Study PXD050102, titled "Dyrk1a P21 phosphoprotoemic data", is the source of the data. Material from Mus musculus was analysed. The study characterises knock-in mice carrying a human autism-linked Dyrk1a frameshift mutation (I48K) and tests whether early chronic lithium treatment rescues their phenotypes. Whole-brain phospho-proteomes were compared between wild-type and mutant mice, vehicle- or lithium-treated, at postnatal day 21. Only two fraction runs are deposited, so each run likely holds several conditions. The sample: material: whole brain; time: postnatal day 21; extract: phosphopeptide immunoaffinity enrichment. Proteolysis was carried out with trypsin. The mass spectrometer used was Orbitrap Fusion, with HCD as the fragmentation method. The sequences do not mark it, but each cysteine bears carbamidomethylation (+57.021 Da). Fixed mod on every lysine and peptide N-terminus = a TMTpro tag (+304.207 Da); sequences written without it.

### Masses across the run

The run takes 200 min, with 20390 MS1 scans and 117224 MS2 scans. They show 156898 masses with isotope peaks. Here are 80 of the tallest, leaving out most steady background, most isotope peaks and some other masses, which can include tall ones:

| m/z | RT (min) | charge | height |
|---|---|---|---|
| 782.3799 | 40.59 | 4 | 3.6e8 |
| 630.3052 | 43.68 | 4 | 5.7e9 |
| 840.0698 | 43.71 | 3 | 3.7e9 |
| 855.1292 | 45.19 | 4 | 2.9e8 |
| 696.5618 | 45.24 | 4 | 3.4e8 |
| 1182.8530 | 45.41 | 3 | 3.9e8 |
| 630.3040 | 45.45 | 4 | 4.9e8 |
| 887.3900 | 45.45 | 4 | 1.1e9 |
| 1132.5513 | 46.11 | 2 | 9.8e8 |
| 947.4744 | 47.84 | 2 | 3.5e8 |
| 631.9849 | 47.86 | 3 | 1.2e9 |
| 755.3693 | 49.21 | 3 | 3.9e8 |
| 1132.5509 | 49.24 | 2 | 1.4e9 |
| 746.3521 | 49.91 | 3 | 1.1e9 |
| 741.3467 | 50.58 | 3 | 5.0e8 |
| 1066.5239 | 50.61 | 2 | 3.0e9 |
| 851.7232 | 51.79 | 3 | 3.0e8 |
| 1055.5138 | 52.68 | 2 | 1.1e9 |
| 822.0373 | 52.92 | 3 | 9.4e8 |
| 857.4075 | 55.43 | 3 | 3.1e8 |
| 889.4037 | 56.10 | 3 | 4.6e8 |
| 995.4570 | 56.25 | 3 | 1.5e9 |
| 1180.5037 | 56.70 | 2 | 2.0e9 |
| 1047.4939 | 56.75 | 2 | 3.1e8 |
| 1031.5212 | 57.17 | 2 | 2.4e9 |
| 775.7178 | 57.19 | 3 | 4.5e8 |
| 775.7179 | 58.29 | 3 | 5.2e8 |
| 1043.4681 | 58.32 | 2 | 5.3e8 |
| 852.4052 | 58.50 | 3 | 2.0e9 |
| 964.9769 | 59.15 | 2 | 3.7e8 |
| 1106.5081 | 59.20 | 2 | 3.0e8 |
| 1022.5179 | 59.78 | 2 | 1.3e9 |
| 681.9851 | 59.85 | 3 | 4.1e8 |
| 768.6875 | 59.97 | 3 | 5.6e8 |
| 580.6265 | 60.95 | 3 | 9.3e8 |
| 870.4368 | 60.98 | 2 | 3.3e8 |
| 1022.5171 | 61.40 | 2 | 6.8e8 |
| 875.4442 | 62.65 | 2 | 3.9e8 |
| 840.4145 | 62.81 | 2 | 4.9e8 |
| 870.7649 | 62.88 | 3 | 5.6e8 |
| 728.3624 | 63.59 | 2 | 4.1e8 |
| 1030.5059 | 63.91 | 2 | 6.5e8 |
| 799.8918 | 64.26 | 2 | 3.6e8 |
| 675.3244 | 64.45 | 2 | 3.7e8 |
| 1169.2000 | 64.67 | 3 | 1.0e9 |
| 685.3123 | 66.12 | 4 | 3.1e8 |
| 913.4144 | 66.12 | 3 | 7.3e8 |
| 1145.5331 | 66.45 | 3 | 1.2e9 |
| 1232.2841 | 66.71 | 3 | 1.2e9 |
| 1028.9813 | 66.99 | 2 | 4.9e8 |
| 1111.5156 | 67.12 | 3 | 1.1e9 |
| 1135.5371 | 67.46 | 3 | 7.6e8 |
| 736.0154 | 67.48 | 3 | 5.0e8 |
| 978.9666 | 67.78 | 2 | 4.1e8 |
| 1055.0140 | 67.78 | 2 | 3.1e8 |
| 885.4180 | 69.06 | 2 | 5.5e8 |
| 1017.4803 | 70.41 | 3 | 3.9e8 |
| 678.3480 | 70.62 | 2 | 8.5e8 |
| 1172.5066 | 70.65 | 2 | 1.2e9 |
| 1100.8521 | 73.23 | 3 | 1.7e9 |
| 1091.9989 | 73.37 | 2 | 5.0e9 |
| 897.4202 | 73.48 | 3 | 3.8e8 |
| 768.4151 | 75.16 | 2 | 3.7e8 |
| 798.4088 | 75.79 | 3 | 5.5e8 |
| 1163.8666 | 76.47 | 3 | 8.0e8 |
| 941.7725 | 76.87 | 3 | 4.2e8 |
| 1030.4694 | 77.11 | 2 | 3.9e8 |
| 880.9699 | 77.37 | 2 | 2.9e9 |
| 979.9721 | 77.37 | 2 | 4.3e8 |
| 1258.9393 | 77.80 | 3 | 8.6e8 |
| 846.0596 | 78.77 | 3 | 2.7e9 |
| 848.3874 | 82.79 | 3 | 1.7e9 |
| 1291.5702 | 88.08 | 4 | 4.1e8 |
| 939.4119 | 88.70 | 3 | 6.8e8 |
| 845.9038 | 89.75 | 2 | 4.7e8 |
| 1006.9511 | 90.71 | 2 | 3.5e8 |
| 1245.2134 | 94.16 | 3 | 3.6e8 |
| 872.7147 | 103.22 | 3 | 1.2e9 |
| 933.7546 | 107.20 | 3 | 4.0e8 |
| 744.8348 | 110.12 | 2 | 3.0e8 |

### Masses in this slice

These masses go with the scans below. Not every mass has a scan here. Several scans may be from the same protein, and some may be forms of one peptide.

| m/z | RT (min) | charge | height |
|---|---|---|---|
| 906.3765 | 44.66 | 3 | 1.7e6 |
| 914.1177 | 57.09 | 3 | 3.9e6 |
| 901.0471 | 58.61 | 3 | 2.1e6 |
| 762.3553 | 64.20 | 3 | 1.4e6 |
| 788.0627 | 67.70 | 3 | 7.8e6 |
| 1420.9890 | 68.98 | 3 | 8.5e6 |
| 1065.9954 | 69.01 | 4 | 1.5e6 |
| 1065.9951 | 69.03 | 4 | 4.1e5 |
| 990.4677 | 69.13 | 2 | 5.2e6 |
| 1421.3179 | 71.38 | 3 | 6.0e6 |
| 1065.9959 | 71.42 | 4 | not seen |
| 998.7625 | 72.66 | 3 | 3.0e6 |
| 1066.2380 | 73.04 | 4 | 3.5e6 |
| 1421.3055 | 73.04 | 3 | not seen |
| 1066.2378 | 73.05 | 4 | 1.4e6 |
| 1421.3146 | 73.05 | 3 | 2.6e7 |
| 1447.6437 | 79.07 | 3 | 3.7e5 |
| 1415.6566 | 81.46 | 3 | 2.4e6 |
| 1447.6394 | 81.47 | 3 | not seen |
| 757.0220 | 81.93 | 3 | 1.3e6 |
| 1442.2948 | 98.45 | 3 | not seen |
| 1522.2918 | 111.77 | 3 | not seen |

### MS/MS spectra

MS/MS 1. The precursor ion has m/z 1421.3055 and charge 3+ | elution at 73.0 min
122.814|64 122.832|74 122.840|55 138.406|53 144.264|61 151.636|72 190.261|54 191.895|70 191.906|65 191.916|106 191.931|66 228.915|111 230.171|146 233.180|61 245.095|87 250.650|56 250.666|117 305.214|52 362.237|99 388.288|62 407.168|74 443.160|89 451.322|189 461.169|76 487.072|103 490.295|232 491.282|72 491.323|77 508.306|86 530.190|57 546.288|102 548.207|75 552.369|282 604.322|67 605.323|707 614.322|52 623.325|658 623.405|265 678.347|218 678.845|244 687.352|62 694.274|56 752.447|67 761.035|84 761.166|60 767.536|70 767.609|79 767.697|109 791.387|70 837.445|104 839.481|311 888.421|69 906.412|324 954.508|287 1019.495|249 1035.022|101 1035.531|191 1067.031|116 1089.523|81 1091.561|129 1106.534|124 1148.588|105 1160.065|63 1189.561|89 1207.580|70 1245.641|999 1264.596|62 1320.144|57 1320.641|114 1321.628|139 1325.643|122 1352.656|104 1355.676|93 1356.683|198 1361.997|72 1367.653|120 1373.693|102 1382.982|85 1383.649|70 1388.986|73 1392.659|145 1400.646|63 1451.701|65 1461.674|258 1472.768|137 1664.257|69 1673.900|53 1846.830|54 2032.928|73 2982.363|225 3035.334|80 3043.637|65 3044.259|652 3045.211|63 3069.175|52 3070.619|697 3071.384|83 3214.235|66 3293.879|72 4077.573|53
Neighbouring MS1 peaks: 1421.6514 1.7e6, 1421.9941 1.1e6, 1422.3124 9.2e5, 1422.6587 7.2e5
Ions assigned:
y1+ +K: 451.32
y2+ +T: 552.37
y3+ +A: 623.41
y4+ +E: 752.45
y5+ +S: 839.48
y6+ +D: 954.51
y7+ +H: 1091.56
y7++: 546.29
y8+ +G: 1148.59
y9+ +P: 1245.64
y9++: 623.33
y10+ +Q: 1373.69
y10++: 687.35
y11+ +V: 1472.77
y17++: 1067.03
y19++ +GE: 1160.07
b1+ +G: 362.24
b2+ +Q: 490.30
b3+ +N[Deamidated]: 605.32
b5+ +GE: 791.39
b6+ +D: 906.41
b7+ +L: 1019.50
b8+ +S: 1106.53
b9+ +T: 1207.58
b10+ +G: 1264.60
b11+ +G: 1321.63
b12+ +A: 1392.66
y9-H2O++: 614.32
y10-H2O+: 1355.68
y10-NH3+: 1356.68
y10-H2O++: 678.35
y10-NH3++: 678.85
y17-CH4SO++: 1035.02
b9-H2O+: 1189.56
b13-H3PO4+: 1461.67
internal PM[Oxidation]: 245.10
internal PGHD: 407.17
internal EPM[Oxidation]S: 461.17
internal PM[Oxidation]SES: 548.21
tag ion: 305.21
y17-CH4SO++ isotope: 1035.53
Peptide: GQN[Deamidated]GEDLSTGGAS[Phospho]PSAEGEPM[Oxidation]SESLVQPGHDSEATK, 90%

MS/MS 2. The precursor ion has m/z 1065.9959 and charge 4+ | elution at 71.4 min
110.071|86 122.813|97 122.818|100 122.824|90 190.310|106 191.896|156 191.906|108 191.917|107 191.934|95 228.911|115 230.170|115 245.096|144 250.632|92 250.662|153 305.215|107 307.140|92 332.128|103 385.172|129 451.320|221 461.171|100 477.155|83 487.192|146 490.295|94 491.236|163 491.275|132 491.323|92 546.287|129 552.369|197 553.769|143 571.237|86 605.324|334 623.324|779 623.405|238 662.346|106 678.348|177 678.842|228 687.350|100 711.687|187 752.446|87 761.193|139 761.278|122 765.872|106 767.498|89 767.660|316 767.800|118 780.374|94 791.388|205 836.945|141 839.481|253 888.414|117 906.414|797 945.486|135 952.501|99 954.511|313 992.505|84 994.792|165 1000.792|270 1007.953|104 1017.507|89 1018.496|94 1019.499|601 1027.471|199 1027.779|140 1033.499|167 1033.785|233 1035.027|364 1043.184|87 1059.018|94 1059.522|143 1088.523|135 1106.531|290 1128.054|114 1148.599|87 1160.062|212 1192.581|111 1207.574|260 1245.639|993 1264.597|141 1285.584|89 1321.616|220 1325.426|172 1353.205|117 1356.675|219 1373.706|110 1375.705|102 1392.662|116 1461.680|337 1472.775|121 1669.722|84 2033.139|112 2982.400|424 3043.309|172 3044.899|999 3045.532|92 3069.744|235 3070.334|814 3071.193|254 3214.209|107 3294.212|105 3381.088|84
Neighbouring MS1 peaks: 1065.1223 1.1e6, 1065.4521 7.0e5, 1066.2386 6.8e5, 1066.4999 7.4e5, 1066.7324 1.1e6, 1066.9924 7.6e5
Ions assigned:
y1+ +K: 451.32
y2+ +T: 552.37
y3+ +A: 623.41
y4+ +E: 752.45
y5+ +S: 839.48
y6+ +D: 954.51
y7++ +H: 546.29
y8+ +G: 1148.60
y9+ +P: 1245.64
y9++: 623.32
y10+ +Q: 1373.71
y10++: 687.35
y11+ +V: 1472.78
y13++ +SL: 836.95
y17+++: 711.69
y19++ +GE: 1160.06
b2+ +GQ: 490.30
y10-NH3+: 1356.68
y10-H2O++: 678.35
y10-NH3++: 678.84
y19-CH4SO++: 1128.05
b6-NH3+: 888.41
b8-NH3+: 1088.52
internal PM[Oxidation]S: 332.13
internal PSAE: 385.17
internal EPM[Oxidation]S: 461.17
internal PSAEGE: 571.24
Imm-H: 110.07
tag ion: 305.22
Peptide: GQNGEDLSTGGAS[Phospho]PSAEGEPM[Oxidation]SESLVQPGHDSEATK, 35%; else GQNGEDLSTGGASPS[Phospho]AEGEPM[Oxidation]SESLVQPGHDSEATK, 35%; else GQNGEDLS[Phospho]TGGASPSAEGEPM[Oxidation]SESLVQPGHDSEATK, 10%

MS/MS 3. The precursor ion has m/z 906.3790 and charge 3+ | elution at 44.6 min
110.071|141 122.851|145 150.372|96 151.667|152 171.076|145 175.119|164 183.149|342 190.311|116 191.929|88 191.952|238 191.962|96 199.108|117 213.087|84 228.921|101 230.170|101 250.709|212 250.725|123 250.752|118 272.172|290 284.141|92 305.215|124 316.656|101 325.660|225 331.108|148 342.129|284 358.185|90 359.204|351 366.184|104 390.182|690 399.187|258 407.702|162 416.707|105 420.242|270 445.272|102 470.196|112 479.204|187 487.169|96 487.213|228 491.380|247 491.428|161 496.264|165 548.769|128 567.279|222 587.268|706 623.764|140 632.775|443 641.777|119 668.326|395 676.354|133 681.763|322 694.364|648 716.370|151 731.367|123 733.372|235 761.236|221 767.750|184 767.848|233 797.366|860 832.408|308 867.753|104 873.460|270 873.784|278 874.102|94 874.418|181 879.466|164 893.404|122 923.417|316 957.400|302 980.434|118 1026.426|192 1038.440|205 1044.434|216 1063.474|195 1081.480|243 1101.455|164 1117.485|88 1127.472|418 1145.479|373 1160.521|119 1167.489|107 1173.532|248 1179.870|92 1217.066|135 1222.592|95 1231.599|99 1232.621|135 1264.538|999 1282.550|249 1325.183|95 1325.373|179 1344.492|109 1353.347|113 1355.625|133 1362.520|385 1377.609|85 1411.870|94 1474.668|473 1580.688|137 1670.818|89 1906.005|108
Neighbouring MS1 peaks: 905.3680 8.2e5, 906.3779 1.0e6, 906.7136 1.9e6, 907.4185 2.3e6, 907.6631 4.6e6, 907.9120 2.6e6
Ions assigned:
y1+ +R: 175.12
y2+ +P: 272.17
y3+ +S: 359.20
y4+ +H: 496.26
y6+ +PT: 694.36
y11+: 1362.52
y11++: 681.76
b1+ +D: 420.24
b2+ +M[Oxidation]: 567.28
b3+ +T: 668.33
b4+ +E: 797.37
b5+ +C: 957.40
b6+ +S: 1044.43
b7+ +T: 1145.48
b9+ +PL: 1355.63
y6-H2O+: 676.35
y8-H3PO4+: 923.42
y9-H3PO4+: 1038.44
y10-H3PO4+: 1167.49
y11-H3PO4+: 1264.54
y11-H3PO4++: 632.78
y13-H3PO4+: 1474.67
b4-CH4SO+: 733.37
b5-CH4SO+: 893.40
b6-CH4SO+: 980.43
b6-H2O+: 1026.43
b7-CH4SO+: 1081.48
b7-H2O+: 1127.47
a7+: 1117.49
internal TP: 199.11
internal PED: 342.13
Imm-H: 110.07
tag ion: 305.22
Peptide: DM[Oxidation]TECSTPLPEDCS[Phospho]PTHSPR, 99%

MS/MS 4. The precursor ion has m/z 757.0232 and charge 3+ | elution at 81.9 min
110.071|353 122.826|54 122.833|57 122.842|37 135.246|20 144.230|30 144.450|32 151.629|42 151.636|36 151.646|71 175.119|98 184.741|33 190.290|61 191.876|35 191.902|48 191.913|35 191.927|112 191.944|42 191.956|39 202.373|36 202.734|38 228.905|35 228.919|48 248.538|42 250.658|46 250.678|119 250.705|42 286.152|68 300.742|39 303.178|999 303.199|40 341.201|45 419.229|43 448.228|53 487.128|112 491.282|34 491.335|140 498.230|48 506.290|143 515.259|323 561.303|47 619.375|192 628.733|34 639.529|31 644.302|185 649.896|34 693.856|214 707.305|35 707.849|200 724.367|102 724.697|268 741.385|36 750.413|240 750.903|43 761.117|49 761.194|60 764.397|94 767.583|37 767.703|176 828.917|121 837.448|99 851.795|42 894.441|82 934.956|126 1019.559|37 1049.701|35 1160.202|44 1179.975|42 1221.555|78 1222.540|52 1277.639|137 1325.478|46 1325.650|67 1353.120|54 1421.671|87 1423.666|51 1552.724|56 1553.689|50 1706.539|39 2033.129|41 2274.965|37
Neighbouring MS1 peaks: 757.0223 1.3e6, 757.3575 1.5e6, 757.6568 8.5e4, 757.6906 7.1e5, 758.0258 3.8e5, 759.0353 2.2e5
Ions assigned:
y1+ +R: 175.12
y2+ +Q: 303.18
y4+ +PD: 515.26
y5+ +E: 644.30
y7+ +HL: 894.44
b2+ +NS: 506.29
b3+ +L: 619.38
b4+ +M: 750.41
b5+ +S: 837.45
y2-NH3+: 286.15
y4-NH3+: 498.23
y10-H3PO4+: 1221.56
y12-H3PO4+: 1421.67
y13-H3PO4+: 1552.72
b7-H3PO4+: 1019.56
b9-H3PO4+: 1277.64
b10-H3PO4++: 707.85
b11-H3PO4++: 764.40
b12-H3PO4++: 828.92
b14-H3PO4++: 934.96
p-H3PO4+++: 724.37
Imm-H: 110.07
Peptide: NSLMSLS[Phospho]EEHLEPDQR, 99%

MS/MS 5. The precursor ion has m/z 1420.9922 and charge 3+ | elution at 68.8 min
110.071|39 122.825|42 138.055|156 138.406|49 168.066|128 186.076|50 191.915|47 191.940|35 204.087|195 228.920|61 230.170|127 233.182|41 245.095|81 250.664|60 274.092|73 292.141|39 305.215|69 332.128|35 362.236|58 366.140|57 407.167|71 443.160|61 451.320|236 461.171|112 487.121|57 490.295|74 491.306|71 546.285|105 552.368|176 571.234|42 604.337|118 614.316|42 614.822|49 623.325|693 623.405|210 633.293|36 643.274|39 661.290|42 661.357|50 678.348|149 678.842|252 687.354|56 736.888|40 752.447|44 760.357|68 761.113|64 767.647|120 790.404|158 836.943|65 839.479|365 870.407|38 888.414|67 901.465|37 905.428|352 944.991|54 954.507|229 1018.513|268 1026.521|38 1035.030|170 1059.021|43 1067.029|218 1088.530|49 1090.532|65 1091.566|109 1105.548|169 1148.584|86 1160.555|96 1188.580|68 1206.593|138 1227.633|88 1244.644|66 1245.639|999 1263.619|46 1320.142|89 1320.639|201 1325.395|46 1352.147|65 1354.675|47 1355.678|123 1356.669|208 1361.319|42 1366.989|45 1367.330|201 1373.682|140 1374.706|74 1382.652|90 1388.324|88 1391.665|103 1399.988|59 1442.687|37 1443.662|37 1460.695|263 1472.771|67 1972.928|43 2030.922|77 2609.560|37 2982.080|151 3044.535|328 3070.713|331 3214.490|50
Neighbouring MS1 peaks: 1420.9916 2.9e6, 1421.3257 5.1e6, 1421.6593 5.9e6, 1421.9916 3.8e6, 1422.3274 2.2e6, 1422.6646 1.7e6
Against scan 1, the neutral mass is about 0.94 Da lighter. Recurring here: scan 1's y7+, y7++, y8+, y9+, y9++, y10++, y11+ and y17++.
Ions assigned:
y1+ +K: 451.32
y2+ +T: 552.37
y3+ +A: 623.41
y4+ +E: 752.45
y5+ +S: 839.48
y6+ +D: 954.51
y7+ +H: 1091.57
y7++: 546.29
y8+ +G: 1148.58
y9+ +P: 1245.64
y9++: 623.33
y10++ +Q: 687.35
y11+ +V: 1472.77
y11++: 736.89
y13++ +SL: 836.94
y14++ +E: 901.47
y15++ +S: 944.99
y17++ +PM[Oxidation]: 1067.03
y23++: 1352.15
b1+ +G: 362.24
b2+ +Q: 490.30
b3+ +N: 604.34
b4+ +G: 661.36
b5+ +E: 790.40
b6+ +D: 905.43
b7+ +L: 1018.51
b8+ +S: 1105.55
b9+ +T: 1206.59
b10+ +G: 1263.62
b11+ +G: 1320.64
b12+ +A: 1391.67
y9-H2O+: 1227.63
y9-H2O++: 614.32
y10-H2O+: 1355.68
y10-NH3+: 1356.67
y10-H2O++: 678.35
y10-NH3++: 678.84
y17-CH4SO++: 1035.03
y23-CH4SO++: 1320.14
b8-NH3+: 1088.53
b9-H2O+: 1188.58
b13-H3PO4+: 1460.70
b19-H3PO4+: 2030.92
p-H3PO4+++: 1388.32
internal PM[Oxidation]: 245.10
internal PGH: 292.14
internal PM[Oxidation]S: 332.13
internal PGHD: 407.17
internal EPM[Oxidation]S: 461.17
internal PSAEGE: 571.23
internal PM[Oxidation]SESL: 661.29
Imm-H: 110.07
tag ion: 305.22
y9-H2O++ isotope: 614.82
Peptide: GQNGEDLSTGGAS[Phospho]PSAEGEPM[Oxidation]SESLVQPGHDSEATK, 98%

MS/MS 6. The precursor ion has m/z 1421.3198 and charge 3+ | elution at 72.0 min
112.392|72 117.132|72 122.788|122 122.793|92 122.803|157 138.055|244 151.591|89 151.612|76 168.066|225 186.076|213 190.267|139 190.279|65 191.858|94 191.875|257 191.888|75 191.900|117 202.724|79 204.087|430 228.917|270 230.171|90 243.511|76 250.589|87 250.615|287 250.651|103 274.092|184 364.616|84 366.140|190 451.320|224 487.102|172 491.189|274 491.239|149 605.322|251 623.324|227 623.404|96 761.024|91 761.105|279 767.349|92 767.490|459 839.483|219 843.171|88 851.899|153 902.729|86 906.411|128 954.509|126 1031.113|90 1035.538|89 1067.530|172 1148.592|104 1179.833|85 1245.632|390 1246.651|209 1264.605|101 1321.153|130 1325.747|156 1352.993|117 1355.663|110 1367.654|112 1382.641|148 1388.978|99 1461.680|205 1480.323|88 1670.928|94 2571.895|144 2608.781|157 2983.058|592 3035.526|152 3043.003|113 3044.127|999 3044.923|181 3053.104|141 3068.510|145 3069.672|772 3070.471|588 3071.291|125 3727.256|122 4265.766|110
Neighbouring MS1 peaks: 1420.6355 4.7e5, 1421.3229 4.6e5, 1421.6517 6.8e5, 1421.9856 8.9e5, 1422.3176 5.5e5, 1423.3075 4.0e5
The same precursor as scan 1. A modification may sit on another residue here, which would move the fragments between the two sites. Recurring here: that scan's b6+, y1+, y3+, y5+, y6+, y8+, y9+ and y9++.
Ions assigned:
y1+ +K: 451.32
y3+ +AT: 623.40
y5+ +SE: 839.48
y6+ +D: 954.51
y8+ +GH: 1148.59
y9+ +P: 1245.63
y9++: 623.32
b3+ +GQN[Deamidated]: 605.32
b6+ +GED: 906.41
b13-H3PO4+: 1461.68
Peptide: GQN[Deamidated]GEDLS[Phospho]TGGASPSAEGEPM[Oxidation]SESLVQPGHDSEATK, 85%

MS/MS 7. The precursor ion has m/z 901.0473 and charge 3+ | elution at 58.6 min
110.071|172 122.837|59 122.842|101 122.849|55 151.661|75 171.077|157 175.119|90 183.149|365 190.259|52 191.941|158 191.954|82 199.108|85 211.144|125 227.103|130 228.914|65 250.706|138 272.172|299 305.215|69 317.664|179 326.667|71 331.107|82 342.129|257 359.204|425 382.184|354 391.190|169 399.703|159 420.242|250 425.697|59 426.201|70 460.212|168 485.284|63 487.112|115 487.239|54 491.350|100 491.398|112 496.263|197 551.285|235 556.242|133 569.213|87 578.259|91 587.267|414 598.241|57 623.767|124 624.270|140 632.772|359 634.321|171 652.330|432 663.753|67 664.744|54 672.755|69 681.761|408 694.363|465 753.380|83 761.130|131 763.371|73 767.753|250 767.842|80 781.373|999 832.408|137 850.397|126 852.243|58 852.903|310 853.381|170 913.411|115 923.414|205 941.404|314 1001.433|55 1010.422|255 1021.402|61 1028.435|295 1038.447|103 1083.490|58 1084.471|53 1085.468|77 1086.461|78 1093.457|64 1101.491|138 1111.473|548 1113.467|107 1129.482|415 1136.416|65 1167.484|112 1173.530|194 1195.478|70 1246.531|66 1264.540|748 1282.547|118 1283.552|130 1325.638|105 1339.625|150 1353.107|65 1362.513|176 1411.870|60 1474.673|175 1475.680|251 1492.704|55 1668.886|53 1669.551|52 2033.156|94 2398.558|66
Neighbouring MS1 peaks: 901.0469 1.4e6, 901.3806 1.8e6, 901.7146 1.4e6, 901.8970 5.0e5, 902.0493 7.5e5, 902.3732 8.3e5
Against scan 3, the neutral mass is about 16.00 Da lighter. Recurring here: that scan's b1+, y1+, y2+, y3+, y4+, y6+, y11+ and y11++. Moved by the same mass: that scan's b2+ to 551.29, b3+ to 652.33, b4+ to 781.37, b5+ to 941.40, b6+ to 1028.44.
Ions assigned:
y1+ +R: 175.12
y2+ +P: 272.17
y3+ +S: 359.20
y4+ +H: 496.26
y6+ +PT: 694.36
y8+ +CS[Phospho]: 1021.40
y9+ +D: 1136.42
y11+ +PE: 1362.51
y11++: 681.76
b1+ +D: 420.24
b2+ +M: 551.29
b3+ +T: 652.33
b4+ +E: 781.37
b5+ +C: 941.40
b6+ +S: 1028.44
b7+ +T: 1129.48
b9+ +PL: 1339.63
y8-H3PO4+: 923.41
y9-H3PO4+: 1038.45
y10-H3PO4+: 1167.48
y11-H3PO4+: 1264.54
y11-H3PO4++: 632.77
y11-H2O++: 672.76
y13-H3PO4+: 1474.67
b3-H2O+: 634.32
b6-H2O+: 1010.42
b7-H2O+: 1111.47
a4+: 753.38
a5+: 913.41
a7+: 1101.49
internal PL-CO: 183.15
internal TP: 199.11
internal PL: 211.14
internal PE: 227.10
internal PED: 342.13
Imm-H: 110.07
tag ion: 305.22
y13-H3PO4+ isotope: 1475.68
Peptide: DMTECSTPLPEDCS[Phospho]PTHSPR, 99%

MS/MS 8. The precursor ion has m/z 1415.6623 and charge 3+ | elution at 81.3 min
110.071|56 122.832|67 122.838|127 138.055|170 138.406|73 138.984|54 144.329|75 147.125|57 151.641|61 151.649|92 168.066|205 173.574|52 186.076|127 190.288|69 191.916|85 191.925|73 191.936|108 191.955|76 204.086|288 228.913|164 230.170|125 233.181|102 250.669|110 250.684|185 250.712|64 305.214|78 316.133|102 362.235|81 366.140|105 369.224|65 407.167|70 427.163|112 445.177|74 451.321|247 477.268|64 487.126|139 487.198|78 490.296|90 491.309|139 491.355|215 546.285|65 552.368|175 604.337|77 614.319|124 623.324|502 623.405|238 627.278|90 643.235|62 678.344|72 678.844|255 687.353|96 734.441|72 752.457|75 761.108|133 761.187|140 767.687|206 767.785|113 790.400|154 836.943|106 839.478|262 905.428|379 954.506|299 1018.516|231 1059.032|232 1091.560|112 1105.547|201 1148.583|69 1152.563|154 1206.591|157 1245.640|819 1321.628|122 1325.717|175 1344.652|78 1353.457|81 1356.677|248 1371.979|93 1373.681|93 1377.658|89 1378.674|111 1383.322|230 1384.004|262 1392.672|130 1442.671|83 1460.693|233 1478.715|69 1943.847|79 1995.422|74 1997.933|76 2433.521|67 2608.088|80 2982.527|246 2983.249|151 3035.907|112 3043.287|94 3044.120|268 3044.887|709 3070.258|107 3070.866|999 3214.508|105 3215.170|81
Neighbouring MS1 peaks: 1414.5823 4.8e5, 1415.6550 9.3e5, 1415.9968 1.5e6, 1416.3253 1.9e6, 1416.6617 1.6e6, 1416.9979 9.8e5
Against scan 5, this peptide measures about 15.99 Da lighter. Shared peaks include that scan's y6+, y7+, y7++, y8+, y9+, y9++, y10++ and y13++. Shifted by that mass, divided by the ion's charge: scan 5's y17++ to 1059.03.
Ions assigned:
y1+ +K: 451.32
y2+ +T: 552.37
y3+ +A: 623.41
y5+ +SE: 839.48
y6+ +D: 954.51
y7+ +H: 1091.56
y7++: 546.29
y8+ +G: 1148.58
y9+ +P: 1245.64
y9++: 623.32
y10++ +Q: 687.35
y13++ +SLV: 836.94
y17++: 1059.03
b1+ +G: 362.24
b2+ +Q: 490.30
b3+ +N: 604.34
b5+ +GE: 790.40
b6+ +D: 905.43
b7+ +L: 1018.52
b8+ +S: 1105.55
b9+ +T: 1206.59
y4-H2O+: 734.44
y9-H2O++: 614.32
y10-NH3+: 1356.68
y10-H2O++: 678.34
y10-NH3++: 678.84
y26-H3PO4++: 1442.67
b13-H3PO4+: 1460.69
internal PMS: 316.13
internal PGHD: 407.17
internal EPMS: 445.18
Imm-H: 110.07
tag ion: 305.21
Peptide: GQNGEDLSTGGAS[Phospho]PSAEGEPMSESLVQPGHDSEATK, 65%; else GQNGEDLSTGGASPS[Phospho]AEGEPMSESLVQPGHDSEATK, 30%

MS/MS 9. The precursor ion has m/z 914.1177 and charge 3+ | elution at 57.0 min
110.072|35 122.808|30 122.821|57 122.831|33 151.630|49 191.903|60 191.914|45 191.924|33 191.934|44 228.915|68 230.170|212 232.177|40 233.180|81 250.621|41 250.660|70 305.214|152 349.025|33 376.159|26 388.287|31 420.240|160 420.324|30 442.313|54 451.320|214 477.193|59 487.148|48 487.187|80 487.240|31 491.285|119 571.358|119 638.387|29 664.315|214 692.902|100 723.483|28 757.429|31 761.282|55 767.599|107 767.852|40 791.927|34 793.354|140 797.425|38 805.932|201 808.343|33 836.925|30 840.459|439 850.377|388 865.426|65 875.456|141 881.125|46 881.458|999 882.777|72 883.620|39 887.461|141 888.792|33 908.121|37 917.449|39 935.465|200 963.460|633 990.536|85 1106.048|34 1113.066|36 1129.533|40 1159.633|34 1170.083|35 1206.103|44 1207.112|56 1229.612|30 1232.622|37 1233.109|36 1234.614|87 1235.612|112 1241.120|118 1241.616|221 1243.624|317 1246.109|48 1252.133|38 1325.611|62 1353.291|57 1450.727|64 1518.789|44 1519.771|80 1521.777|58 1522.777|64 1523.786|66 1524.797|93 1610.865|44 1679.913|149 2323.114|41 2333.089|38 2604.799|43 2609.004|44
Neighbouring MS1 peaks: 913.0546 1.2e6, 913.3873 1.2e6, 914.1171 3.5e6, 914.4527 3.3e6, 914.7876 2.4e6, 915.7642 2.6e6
Ions assigned:
y1+ +K: 451.32
y2+ +K: 883.62
y2++: 442.31
y4++ +EE: 571.36
y6++ +NE: 692.90
y7++ +E: 757.43
b1+ +D: 420.24
b3+ +ED: 664.32
b4+ +E: 793.35
b5+ +G: 850.38
b6+ +I: 963.46
y8-H3PO4++: 791.93
y9-H3PO4+: 1679.91
y9-H3PO4++: 840.46
b8-H3PO4+: 1129.53
a6+: 935.47
p-H3PO4+++: 881.46
p-H2O+++: 908.12
tag ion: 305.21
Peptide: DEDEGIPS[Phospho]ENEEEKK, 99%

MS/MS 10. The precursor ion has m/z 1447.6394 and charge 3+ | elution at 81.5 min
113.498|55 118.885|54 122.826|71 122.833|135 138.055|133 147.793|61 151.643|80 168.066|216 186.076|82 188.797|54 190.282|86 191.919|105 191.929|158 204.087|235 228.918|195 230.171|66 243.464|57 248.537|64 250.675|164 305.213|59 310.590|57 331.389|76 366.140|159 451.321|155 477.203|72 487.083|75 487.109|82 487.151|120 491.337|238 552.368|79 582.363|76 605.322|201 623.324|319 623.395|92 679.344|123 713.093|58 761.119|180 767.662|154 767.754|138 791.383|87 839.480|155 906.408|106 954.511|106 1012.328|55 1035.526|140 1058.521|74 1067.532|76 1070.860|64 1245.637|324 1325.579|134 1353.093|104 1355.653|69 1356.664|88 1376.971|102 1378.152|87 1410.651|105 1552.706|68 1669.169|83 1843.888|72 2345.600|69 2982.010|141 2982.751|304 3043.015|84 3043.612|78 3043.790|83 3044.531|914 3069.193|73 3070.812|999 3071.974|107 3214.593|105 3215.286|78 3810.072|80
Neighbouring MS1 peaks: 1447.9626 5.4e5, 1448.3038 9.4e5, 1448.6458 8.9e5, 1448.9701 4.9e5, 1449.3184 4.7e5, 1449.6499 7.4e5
Ions assigned:
y1+ +K: 451.32
y2+ +T: 552.37
y5+ +SEA: 839.48
y6+ +D: 954.51
y9+ +PGH: 1245.64
y9++: 623.32
y10-NH3+: 1356.66
y17-NH3++: 1058.52
b10-H2O+: 1325.58
tag ion: 305.21
Peptide: GQNGEDLS[Phospho]TGGAS[Phospho]PSAEGEPM[Oxidation]SESLVQPGHDSEATK, 20%; else GQNGEDLS[Phospho]T[Phospho]GGASPSAEGEPM[Oxidation]SESLVQPGHDSEATK, 5%; else GQNGEDLS[Phospho]TGGASPS[Phospho]AEGEPM[Oxidation]SESLVQPGHDSEATK, 5%

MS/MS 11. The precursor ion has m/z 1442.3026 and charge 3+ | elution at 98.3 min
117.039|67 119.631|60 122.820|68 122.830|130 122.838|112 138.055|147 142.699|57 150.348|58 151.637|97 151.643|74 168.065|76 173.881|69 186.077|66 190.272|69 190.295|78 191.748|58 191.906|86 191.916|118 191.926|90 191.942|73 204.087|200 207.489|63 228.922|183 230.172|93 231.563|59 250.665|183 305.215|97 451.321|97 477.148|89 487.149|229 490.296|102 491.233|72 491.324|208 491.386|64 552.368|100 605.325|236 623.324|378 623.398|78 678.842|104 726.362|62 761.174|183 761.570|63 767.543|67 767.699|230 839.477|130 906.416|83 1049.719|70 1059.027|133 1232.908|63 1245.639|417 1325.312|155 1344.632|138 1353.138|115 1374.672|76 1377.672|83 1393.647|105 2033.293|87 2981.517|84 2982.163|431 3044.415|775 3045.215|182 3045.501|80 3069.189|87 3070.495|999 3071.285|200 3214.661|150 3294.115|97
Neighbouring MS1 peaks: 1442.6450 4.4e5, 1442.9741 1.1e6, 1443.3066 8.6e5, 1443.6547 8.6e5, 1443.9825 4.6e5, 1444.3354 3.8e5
Ions assigned:
y1+ +K: 451.32
y2+ +T: 552.37
y3+ +A: 623.40
y5+ +SE: 839.48
y9+: 1245.64
y9++: 623.32
y17++: 1059.03
b2+ +GQ: 490.30
y10-NH3++: 678.84
tag ion: 305.22
Peptide: GQNGEDLS[Phospho]TGGAS[Phospho]PSAEGEPMSESLVQPGHDSEATK, 30%; else GQNGEDLST[Phospho]GGAS[Phospho]PSAEGEPMSESLVQPGHDSEATK, 10%; else GQNGEDLSTGGAS[Phospho]PS[Phospho]AEGEPMSESLVQPGHDSEATK, 5%; else GQNGEDLS[Phospho]TGGASPS[Phospho]AEGEPMSESLVQPGHDSEATK, 5%

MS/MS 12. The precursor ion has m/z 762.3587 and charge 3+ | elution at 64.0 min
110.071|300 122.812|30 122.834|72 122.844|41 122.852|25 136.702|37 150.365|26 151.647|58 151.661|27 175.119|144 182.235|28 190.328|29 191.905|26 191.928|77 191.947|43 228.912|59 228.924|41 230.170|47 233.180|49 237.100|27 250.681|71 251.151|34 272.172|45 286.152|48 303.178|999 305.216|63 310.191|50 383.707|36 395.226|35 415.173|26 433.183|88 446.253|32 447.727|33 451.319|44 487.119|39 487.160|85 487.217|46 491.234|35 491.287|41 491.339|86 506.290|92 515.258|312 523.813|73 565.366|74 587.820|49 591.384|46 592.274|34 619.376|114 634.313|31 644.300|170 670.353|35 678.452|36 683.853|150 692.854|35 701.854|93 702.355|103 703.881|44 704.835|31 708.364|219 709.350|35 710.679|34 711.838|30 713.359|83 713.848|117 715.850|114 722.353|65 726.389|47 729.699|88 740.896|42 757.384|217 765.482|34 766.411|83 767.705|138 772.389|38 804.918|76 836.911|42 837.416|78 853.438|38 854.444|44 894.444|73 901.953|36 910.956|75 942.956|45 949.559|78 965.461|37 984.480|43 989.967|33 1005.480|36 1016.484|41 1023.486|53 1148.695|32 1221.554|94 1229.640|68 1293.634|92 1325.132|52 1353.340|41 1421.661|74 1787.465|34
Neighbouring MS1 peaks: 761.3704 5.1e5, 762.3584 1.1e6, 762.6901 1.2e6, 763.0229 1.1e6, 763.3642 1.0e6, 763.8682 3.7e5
Against scan 4, the neutral mass is about 16.01 Da heavier. Shared peaks include that scan's b2+, b3+, y1+, y2+, y4+, y5+ and y7+. Moved by the same mass: that scan's b4+ to 766.41, b5+ to 853.44.
Ions assigned:
y1+ +R: 175.12
y2+ +Q: 303.18
y4+ +PD: 515.26
y5+ +E: 644.30
y6+ +L: 757.38
y7+ +H: 894.44
y7++: 447.73
y8+ +E: 1023.49
b2+ +NS: 506.29
b3+ +L: 619.38
b4+ +M[Oxidation]: 766.41
b5+ +S: 853.44
y2-NH3+: 286.15
y8-H2O+: 1005.48
y10-H3PO4+: 1221.55
y12-H3PO4+: 1421.66
b9-H3PO4+: 1293.63
b10-H3PO4++: 715.85
b11-H3PO4++: 772.39
b12-H3PO4++: 836.91
b14-H3PO4++: 942.96
a3+: 591.38
p-H3PO4+++: 729.70
internal HL: 251.15
Imm-H: 110.07
tag ion: 305.22
b12-H3PO4++ isotope: 837.42
Peptide: NSLM[Oxidation]SLS[Phospho]EEHLEPDQR, 95%

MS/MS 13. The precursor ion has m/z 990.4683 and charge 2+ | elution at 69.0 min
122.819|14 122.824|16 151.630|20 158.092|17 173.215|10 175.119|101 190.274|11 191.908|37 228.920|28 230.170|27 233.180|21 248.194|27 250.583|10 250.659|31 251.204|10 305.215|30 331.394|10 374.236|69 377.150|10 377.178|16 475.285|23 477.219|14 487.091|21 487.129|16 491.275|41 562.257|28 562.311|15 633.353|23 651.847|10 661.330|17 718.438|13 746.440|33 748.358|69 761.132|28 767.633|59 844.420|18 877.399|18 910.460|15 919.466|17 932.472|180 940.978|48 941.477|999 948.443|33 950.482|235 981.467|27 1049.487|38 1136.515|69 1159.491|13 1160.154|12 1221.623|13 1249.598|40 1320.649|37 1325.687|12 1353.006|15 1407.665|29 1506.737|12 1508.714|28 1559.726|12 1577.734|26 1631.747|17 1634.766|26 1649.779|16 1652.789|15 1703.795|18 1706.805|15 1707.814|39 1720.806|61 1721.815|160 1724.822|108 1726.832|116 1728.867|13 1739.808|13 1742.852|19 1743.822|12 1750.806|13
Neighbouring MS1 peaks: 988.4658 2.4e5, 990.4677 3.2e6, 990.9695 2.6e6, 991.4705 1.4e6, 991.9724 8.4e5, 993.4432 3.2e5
Ions assigned:
y1+ +R: 175.12
y3+ +SD: 377.18
y5+ +GQ: 562.26
y6+ +V: 661.33
y7+ +S: 748.36
y8+ +E: 877.40
y9+ +A: 948.44
y10+ +T: 1049.49
y11+ +S: 1136.52
y12+ +L: 1249.60
y13+ +A: 1320.65
y14+ +S: 1407.67
y15+ +T: 1508.71
b5+: 844.42
y1-NH3+: 158.09
b2-H3PO4+: 475.29
b3-H3PO4+: 562.31
b4-H3PO4+: 633.35
b5-H3PO4+: 746.44
b10-H3PO4+: 1221.62
b15-H3PO4+: 1707.81
p-H3PO4++: 941.48
p-H2O++: 981.47
tag ion: 305.22
Peptide: S[Phospho]TSALSTAESVGQSDR, 98%

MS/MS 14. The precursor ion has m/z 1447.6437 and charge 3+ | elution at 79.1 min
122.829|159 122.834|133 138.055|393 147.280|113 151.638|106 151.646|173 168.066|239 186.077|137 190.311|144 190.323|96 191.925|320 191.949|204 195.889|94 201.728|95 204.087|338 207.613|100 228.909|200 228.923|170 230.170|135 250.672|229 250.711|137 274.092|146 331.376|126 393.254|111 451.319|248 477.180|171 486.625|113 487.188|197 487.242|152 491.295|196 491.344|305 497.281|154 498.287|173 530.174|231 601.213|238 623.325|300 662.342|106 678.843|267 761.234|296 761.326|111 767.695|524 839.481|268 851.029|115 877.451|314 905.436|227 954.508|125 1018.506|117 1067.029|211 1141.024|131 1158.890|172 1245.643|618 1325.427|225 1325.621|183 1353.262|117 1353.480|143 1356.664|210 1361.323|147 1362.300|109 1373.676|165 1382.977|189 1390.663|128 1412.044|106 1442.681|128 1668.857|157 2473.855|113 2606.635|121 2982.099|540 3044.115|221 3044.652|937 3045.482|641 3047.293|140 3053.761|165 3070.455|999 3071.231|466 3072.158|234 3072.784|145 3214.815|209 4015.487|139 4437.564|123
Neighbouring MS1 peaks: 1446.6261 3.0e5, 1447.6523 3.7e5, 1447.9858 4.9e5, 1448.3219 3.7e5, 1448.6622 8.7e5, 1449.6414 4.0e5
Ions assigned:
y1+ +K: 451.32
y5+: 839.48
y6+ +D: 954.51
y9+ +PGH: 1245.64
y9++: 623.33
y17++: 1067.03
b6+: 905.44
b7+ +L: 1018.51
y10-NH3+: 1356.66
y10-NH3++: 678.84
Peptide: GQNGEDLS[Phospho]TGGAS[Phospho]PSAEGEPM[Oxidation]SESLVQPGHDSEATK, 25%; else GQNGEDLST[Phospho]GGAS[Phospho]PSAEGEPM[Oxidation]SESLVQPGHDSEATK, 10%; else GQNGEDLS[Phospho]TGGASPS[Phospho]AEGEPM[Oxidation]SESLVQPGHDSEATK, 10%

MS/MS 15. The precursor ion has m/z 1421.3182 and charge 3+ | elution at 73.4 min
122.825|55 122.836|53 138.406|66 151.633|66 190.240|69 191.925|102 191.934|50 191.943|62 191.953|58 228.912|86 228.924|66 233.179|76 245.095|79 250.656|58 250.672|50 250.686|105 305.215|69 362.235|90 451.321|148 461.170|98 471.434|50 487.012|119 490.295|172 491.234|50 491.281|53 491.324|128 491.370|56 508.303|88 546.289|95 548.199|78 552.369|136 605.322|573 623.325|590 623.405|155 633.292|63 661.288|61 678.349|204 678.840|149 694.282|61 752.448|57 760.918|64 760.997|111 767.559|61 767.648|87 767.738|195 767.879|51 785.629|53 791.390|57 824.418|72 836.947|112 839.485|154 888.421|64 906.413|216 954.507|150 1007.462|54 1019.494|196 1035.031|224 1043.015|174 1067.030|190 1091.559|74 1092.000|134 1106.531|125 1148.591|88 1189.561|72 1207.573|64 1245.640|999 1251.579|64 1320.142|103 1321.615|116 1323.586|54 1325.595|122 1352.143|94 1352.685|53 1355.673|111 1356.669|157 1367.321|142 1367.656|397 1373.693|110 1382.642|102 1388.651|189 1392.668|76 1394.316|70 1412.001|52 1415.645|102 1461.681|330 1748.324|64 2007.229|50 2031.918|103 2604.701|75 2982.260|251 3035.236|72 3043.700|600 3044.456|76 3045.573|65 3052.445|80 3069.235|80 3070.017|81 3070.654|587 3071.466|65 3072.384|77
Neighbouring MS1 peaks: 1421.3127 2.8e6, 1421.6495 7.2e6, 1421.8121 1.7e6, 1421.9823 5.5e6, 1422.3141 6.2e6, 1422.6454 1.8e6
Same precursor as scan 6. Recurring here: that scan's b6+, y1+, y3+, y5+, y6+, y8+, y9+ and y9++.
Ions assigned:
y1+ +K: 451.32
y2+ +T: 552.37
y3+ +A: 623.41
y4+ +E: 752.45
y5+ +S: 839.49
y6+ +D: 954.51
y7+ +H: 1091.56
y7++: 546.29
y8+ +G: 1148.59
y9+ +P: 1245.64
y9++: 623.33
y10+ +Q: 1373.69
y13++ +SLV: 836.95
y17++: 1067.03
y23++: 1352.14
b1+ +G: 362.24
b2+ +Q: 490.30
b3+ +N[Deamidated]: 605.32
b5+ +GE: 791.39
b6+ +D: 906.41
b7+ +L: 1019.49
y10-NH3+: 1356.67
y10-H2O++: 678.35
y10-NH3++: 678.84
y17-CH4SO++: 1035.03
y21-NH3++: 1251.58
y23-CH4SO++: 1320.14
b9-H3PO4+: 1189.56
b13-H3PO4+: 1461.68
b19-H3PO4+: 2031.92
p-H3PO4+++: 1388.65
p-NH3+++: 1415.65
internal PM[Oxidation]: 245.10
internal EPM[Oxidation]S: 461.17
internal PM[Oxidation]SES: 548.20
internal PM[Oxidation]SESL: 661.29
tag ion: 305.22
Peptide: GQN[Deamidated]GEDLS[Phospho]TGGASPSAEGEPM[Oxidation]SESLVQPGHDSEATK, 90%

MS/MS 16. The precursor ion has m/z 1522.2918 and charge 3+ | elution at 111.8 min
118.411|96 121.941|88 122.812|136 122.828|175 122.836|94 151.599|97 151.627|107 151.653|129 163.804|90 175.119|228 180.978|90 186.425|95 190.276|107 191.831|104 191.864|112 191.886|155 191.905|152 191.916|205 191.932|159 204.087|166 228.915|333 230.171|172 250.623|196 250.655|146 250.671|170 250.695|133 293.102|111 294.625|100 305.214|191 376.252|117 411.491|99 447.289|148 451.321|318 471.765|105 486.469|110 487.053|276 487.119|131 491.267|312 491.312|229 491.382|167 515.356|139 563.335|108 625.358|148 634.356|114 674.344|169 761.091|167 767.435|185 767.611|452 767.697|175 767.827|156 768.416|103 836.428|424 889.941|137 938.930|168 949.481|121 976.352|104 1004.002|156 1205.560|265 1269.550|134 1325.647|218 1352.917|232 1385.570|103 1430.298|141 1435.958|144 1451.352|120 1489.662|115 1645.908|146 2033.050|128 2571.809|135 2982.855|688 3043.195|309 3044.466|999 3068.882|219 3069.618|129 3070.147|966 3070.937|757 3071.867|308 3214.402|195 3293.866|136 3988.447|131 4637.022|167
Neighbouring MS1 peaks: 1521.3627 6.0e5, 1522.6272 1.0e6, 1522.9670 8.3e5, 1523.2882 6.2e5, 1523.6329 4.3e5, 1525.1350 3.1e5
Ions assigned:
y1+ +R: 175.12
y4+ +FLQ: 563.34
y7+ +GSE: 836.43
y12+: 1269.55
b1+ +A: 376.25
b2+ +A: 447.29
b7++: 674.34
y12-CH4SO+: 1205.56
b7-H3PO4++: 625.36
b12-H3PO4++: 938.93
tag ion: 305.21
Peptide: AAAKS[Phospho]DDTS[Phospho]DEDFVEEAGEEDGGSDGM[Oxidation]GGDGSEFLQR, 40%; else AAAKS[Phospho]DDT[Phospho]SDEDFVEEAGEEDGGSDGM[Oxidation]GGDGSEFLQR, 20%

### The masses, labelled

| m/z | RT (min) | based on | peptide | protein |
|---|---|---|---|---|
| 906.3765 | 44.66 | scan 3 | DM[Oxidation]TECSTPLPEDCS[Phospho]PTHSPR | Akap13 |
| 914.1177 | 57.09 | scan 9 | DEDEGIPS[Phospho]ENEEEKK | Akap13 |
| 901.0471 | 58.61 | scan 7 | DMTECSTPLPEDCS[Phospho]PTHSPR | Akap13 |
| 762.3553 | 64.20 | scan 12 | NSLM[Oxidation]SLS[Phospho]EEHLEPDQR | Akap13 |
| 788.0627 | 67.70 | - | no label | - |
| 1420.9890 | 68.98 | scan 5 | GQNGEDLSTGGAS[Phospho]PSAEGEPM[Oxidation]SESLVQPGHDSEATK | Hexim1 |
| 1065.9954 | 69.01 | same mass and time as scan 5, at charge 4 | GQNGEDLSTGGAS[Phospho]PSAEGEPM[Oxidation]SESLVQPGHDSEATK | Hexim1 |
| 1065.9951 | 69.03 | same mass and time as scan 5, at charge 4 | GQNGEDLSTGGAS[Phospho]PSAEGEPM[Oxidation]SESLVQPGHDSEATK | Hexim1 |
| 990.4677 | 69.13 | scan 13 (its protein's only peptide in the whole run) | S[Phospho]TSALSTAESVGQSDR | Clasp1 (rests on one peptide) |
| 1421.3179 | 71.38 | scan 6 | GQN[Deamidated]GEDLS[Phospho]TGGASPSAEGEPM[Oxidation]SESLVQPGHDSEATK | Hexim1 |
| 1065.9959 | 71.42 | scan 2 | GQNGEDLSTGGAS[Phospho]PSAEGEPM[Oxidation]SESLVQPGHDSEATK (only a guess) | Hexim1, if the peptide is right |
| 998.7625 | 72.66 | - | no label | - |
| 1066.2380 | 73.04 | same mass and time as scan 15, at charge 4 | GQN[Deamidated]GEDLS[Phospho]TGGASPSAEGEPM[Oxidation]SESLVQPGHDSEATK | Hexim1 |
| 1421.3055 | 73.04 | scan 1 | GQN[Deamidated]GEDLSTGGAS[Phospho]PSAEGEPM[Oxidation]SESLVQPGHDSEATK | Hexim1 |
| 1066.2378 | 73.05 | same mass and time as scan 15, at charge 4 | GQN[Deamidated]GEDLS[Phospho]TGGASPSAEGEPM[Oxidation]SESLVQPGHDSEATK | Hexim1 |
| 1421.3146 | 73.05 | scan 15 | GQN[Deamidated]GEDLS[Phospho]TGGASPSAEGEPM[Oxidation]SESLVQPGHDSEATK | Hexim1 |
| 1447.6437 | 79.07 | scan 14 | GQNGEDLS[Phospho]TGGAS[Phospho]PSAEGEPM[Oxidation]SESLVQPGHDSEATK (only a guess) | Hexim1, if the peptide is right |
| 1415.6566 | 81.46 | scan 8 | GQNGEDLSTGGAS[Phospho]PSAEGEPMSESLVQPGHDSEATK (site uncertain) | Hexim1 |
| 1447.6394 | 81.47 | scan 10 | GQNGEDLS[Phospho]TGGAS[Phospho]PSAEGEPM[Oxidation]SESLVQPGHDSEATK (only a guess) | Hexim1, if the peptide is right |
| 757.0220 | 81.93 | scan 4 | NSLMSLS[Phospho]EEHLEPDQR | Akap13 |
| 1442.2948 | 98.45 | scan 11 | GQNGEDLS[Phospho]TGGAS[Phospho]PSAEGEPMSESLVQPGHDSEATK (only a guess) | Hexim1, if the peptide is right |
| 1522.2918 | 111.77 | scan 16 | AAAKS[Phospho]DDTS[Phospho]DEDFVEEAGEEDGGSDGM[Oxidation]GGDGSEFLQR (only a guess) | Hexim1, if the peptide is right |

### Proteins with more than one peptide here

- Scans 3, 4, 7, 9 and 12: 3 peptides of A-kinase anchor protein 13 (Akap13, E9Q394). These scans cover residues 1607-1622, 2301-2315 and 2348-2367 of its 2776 residues.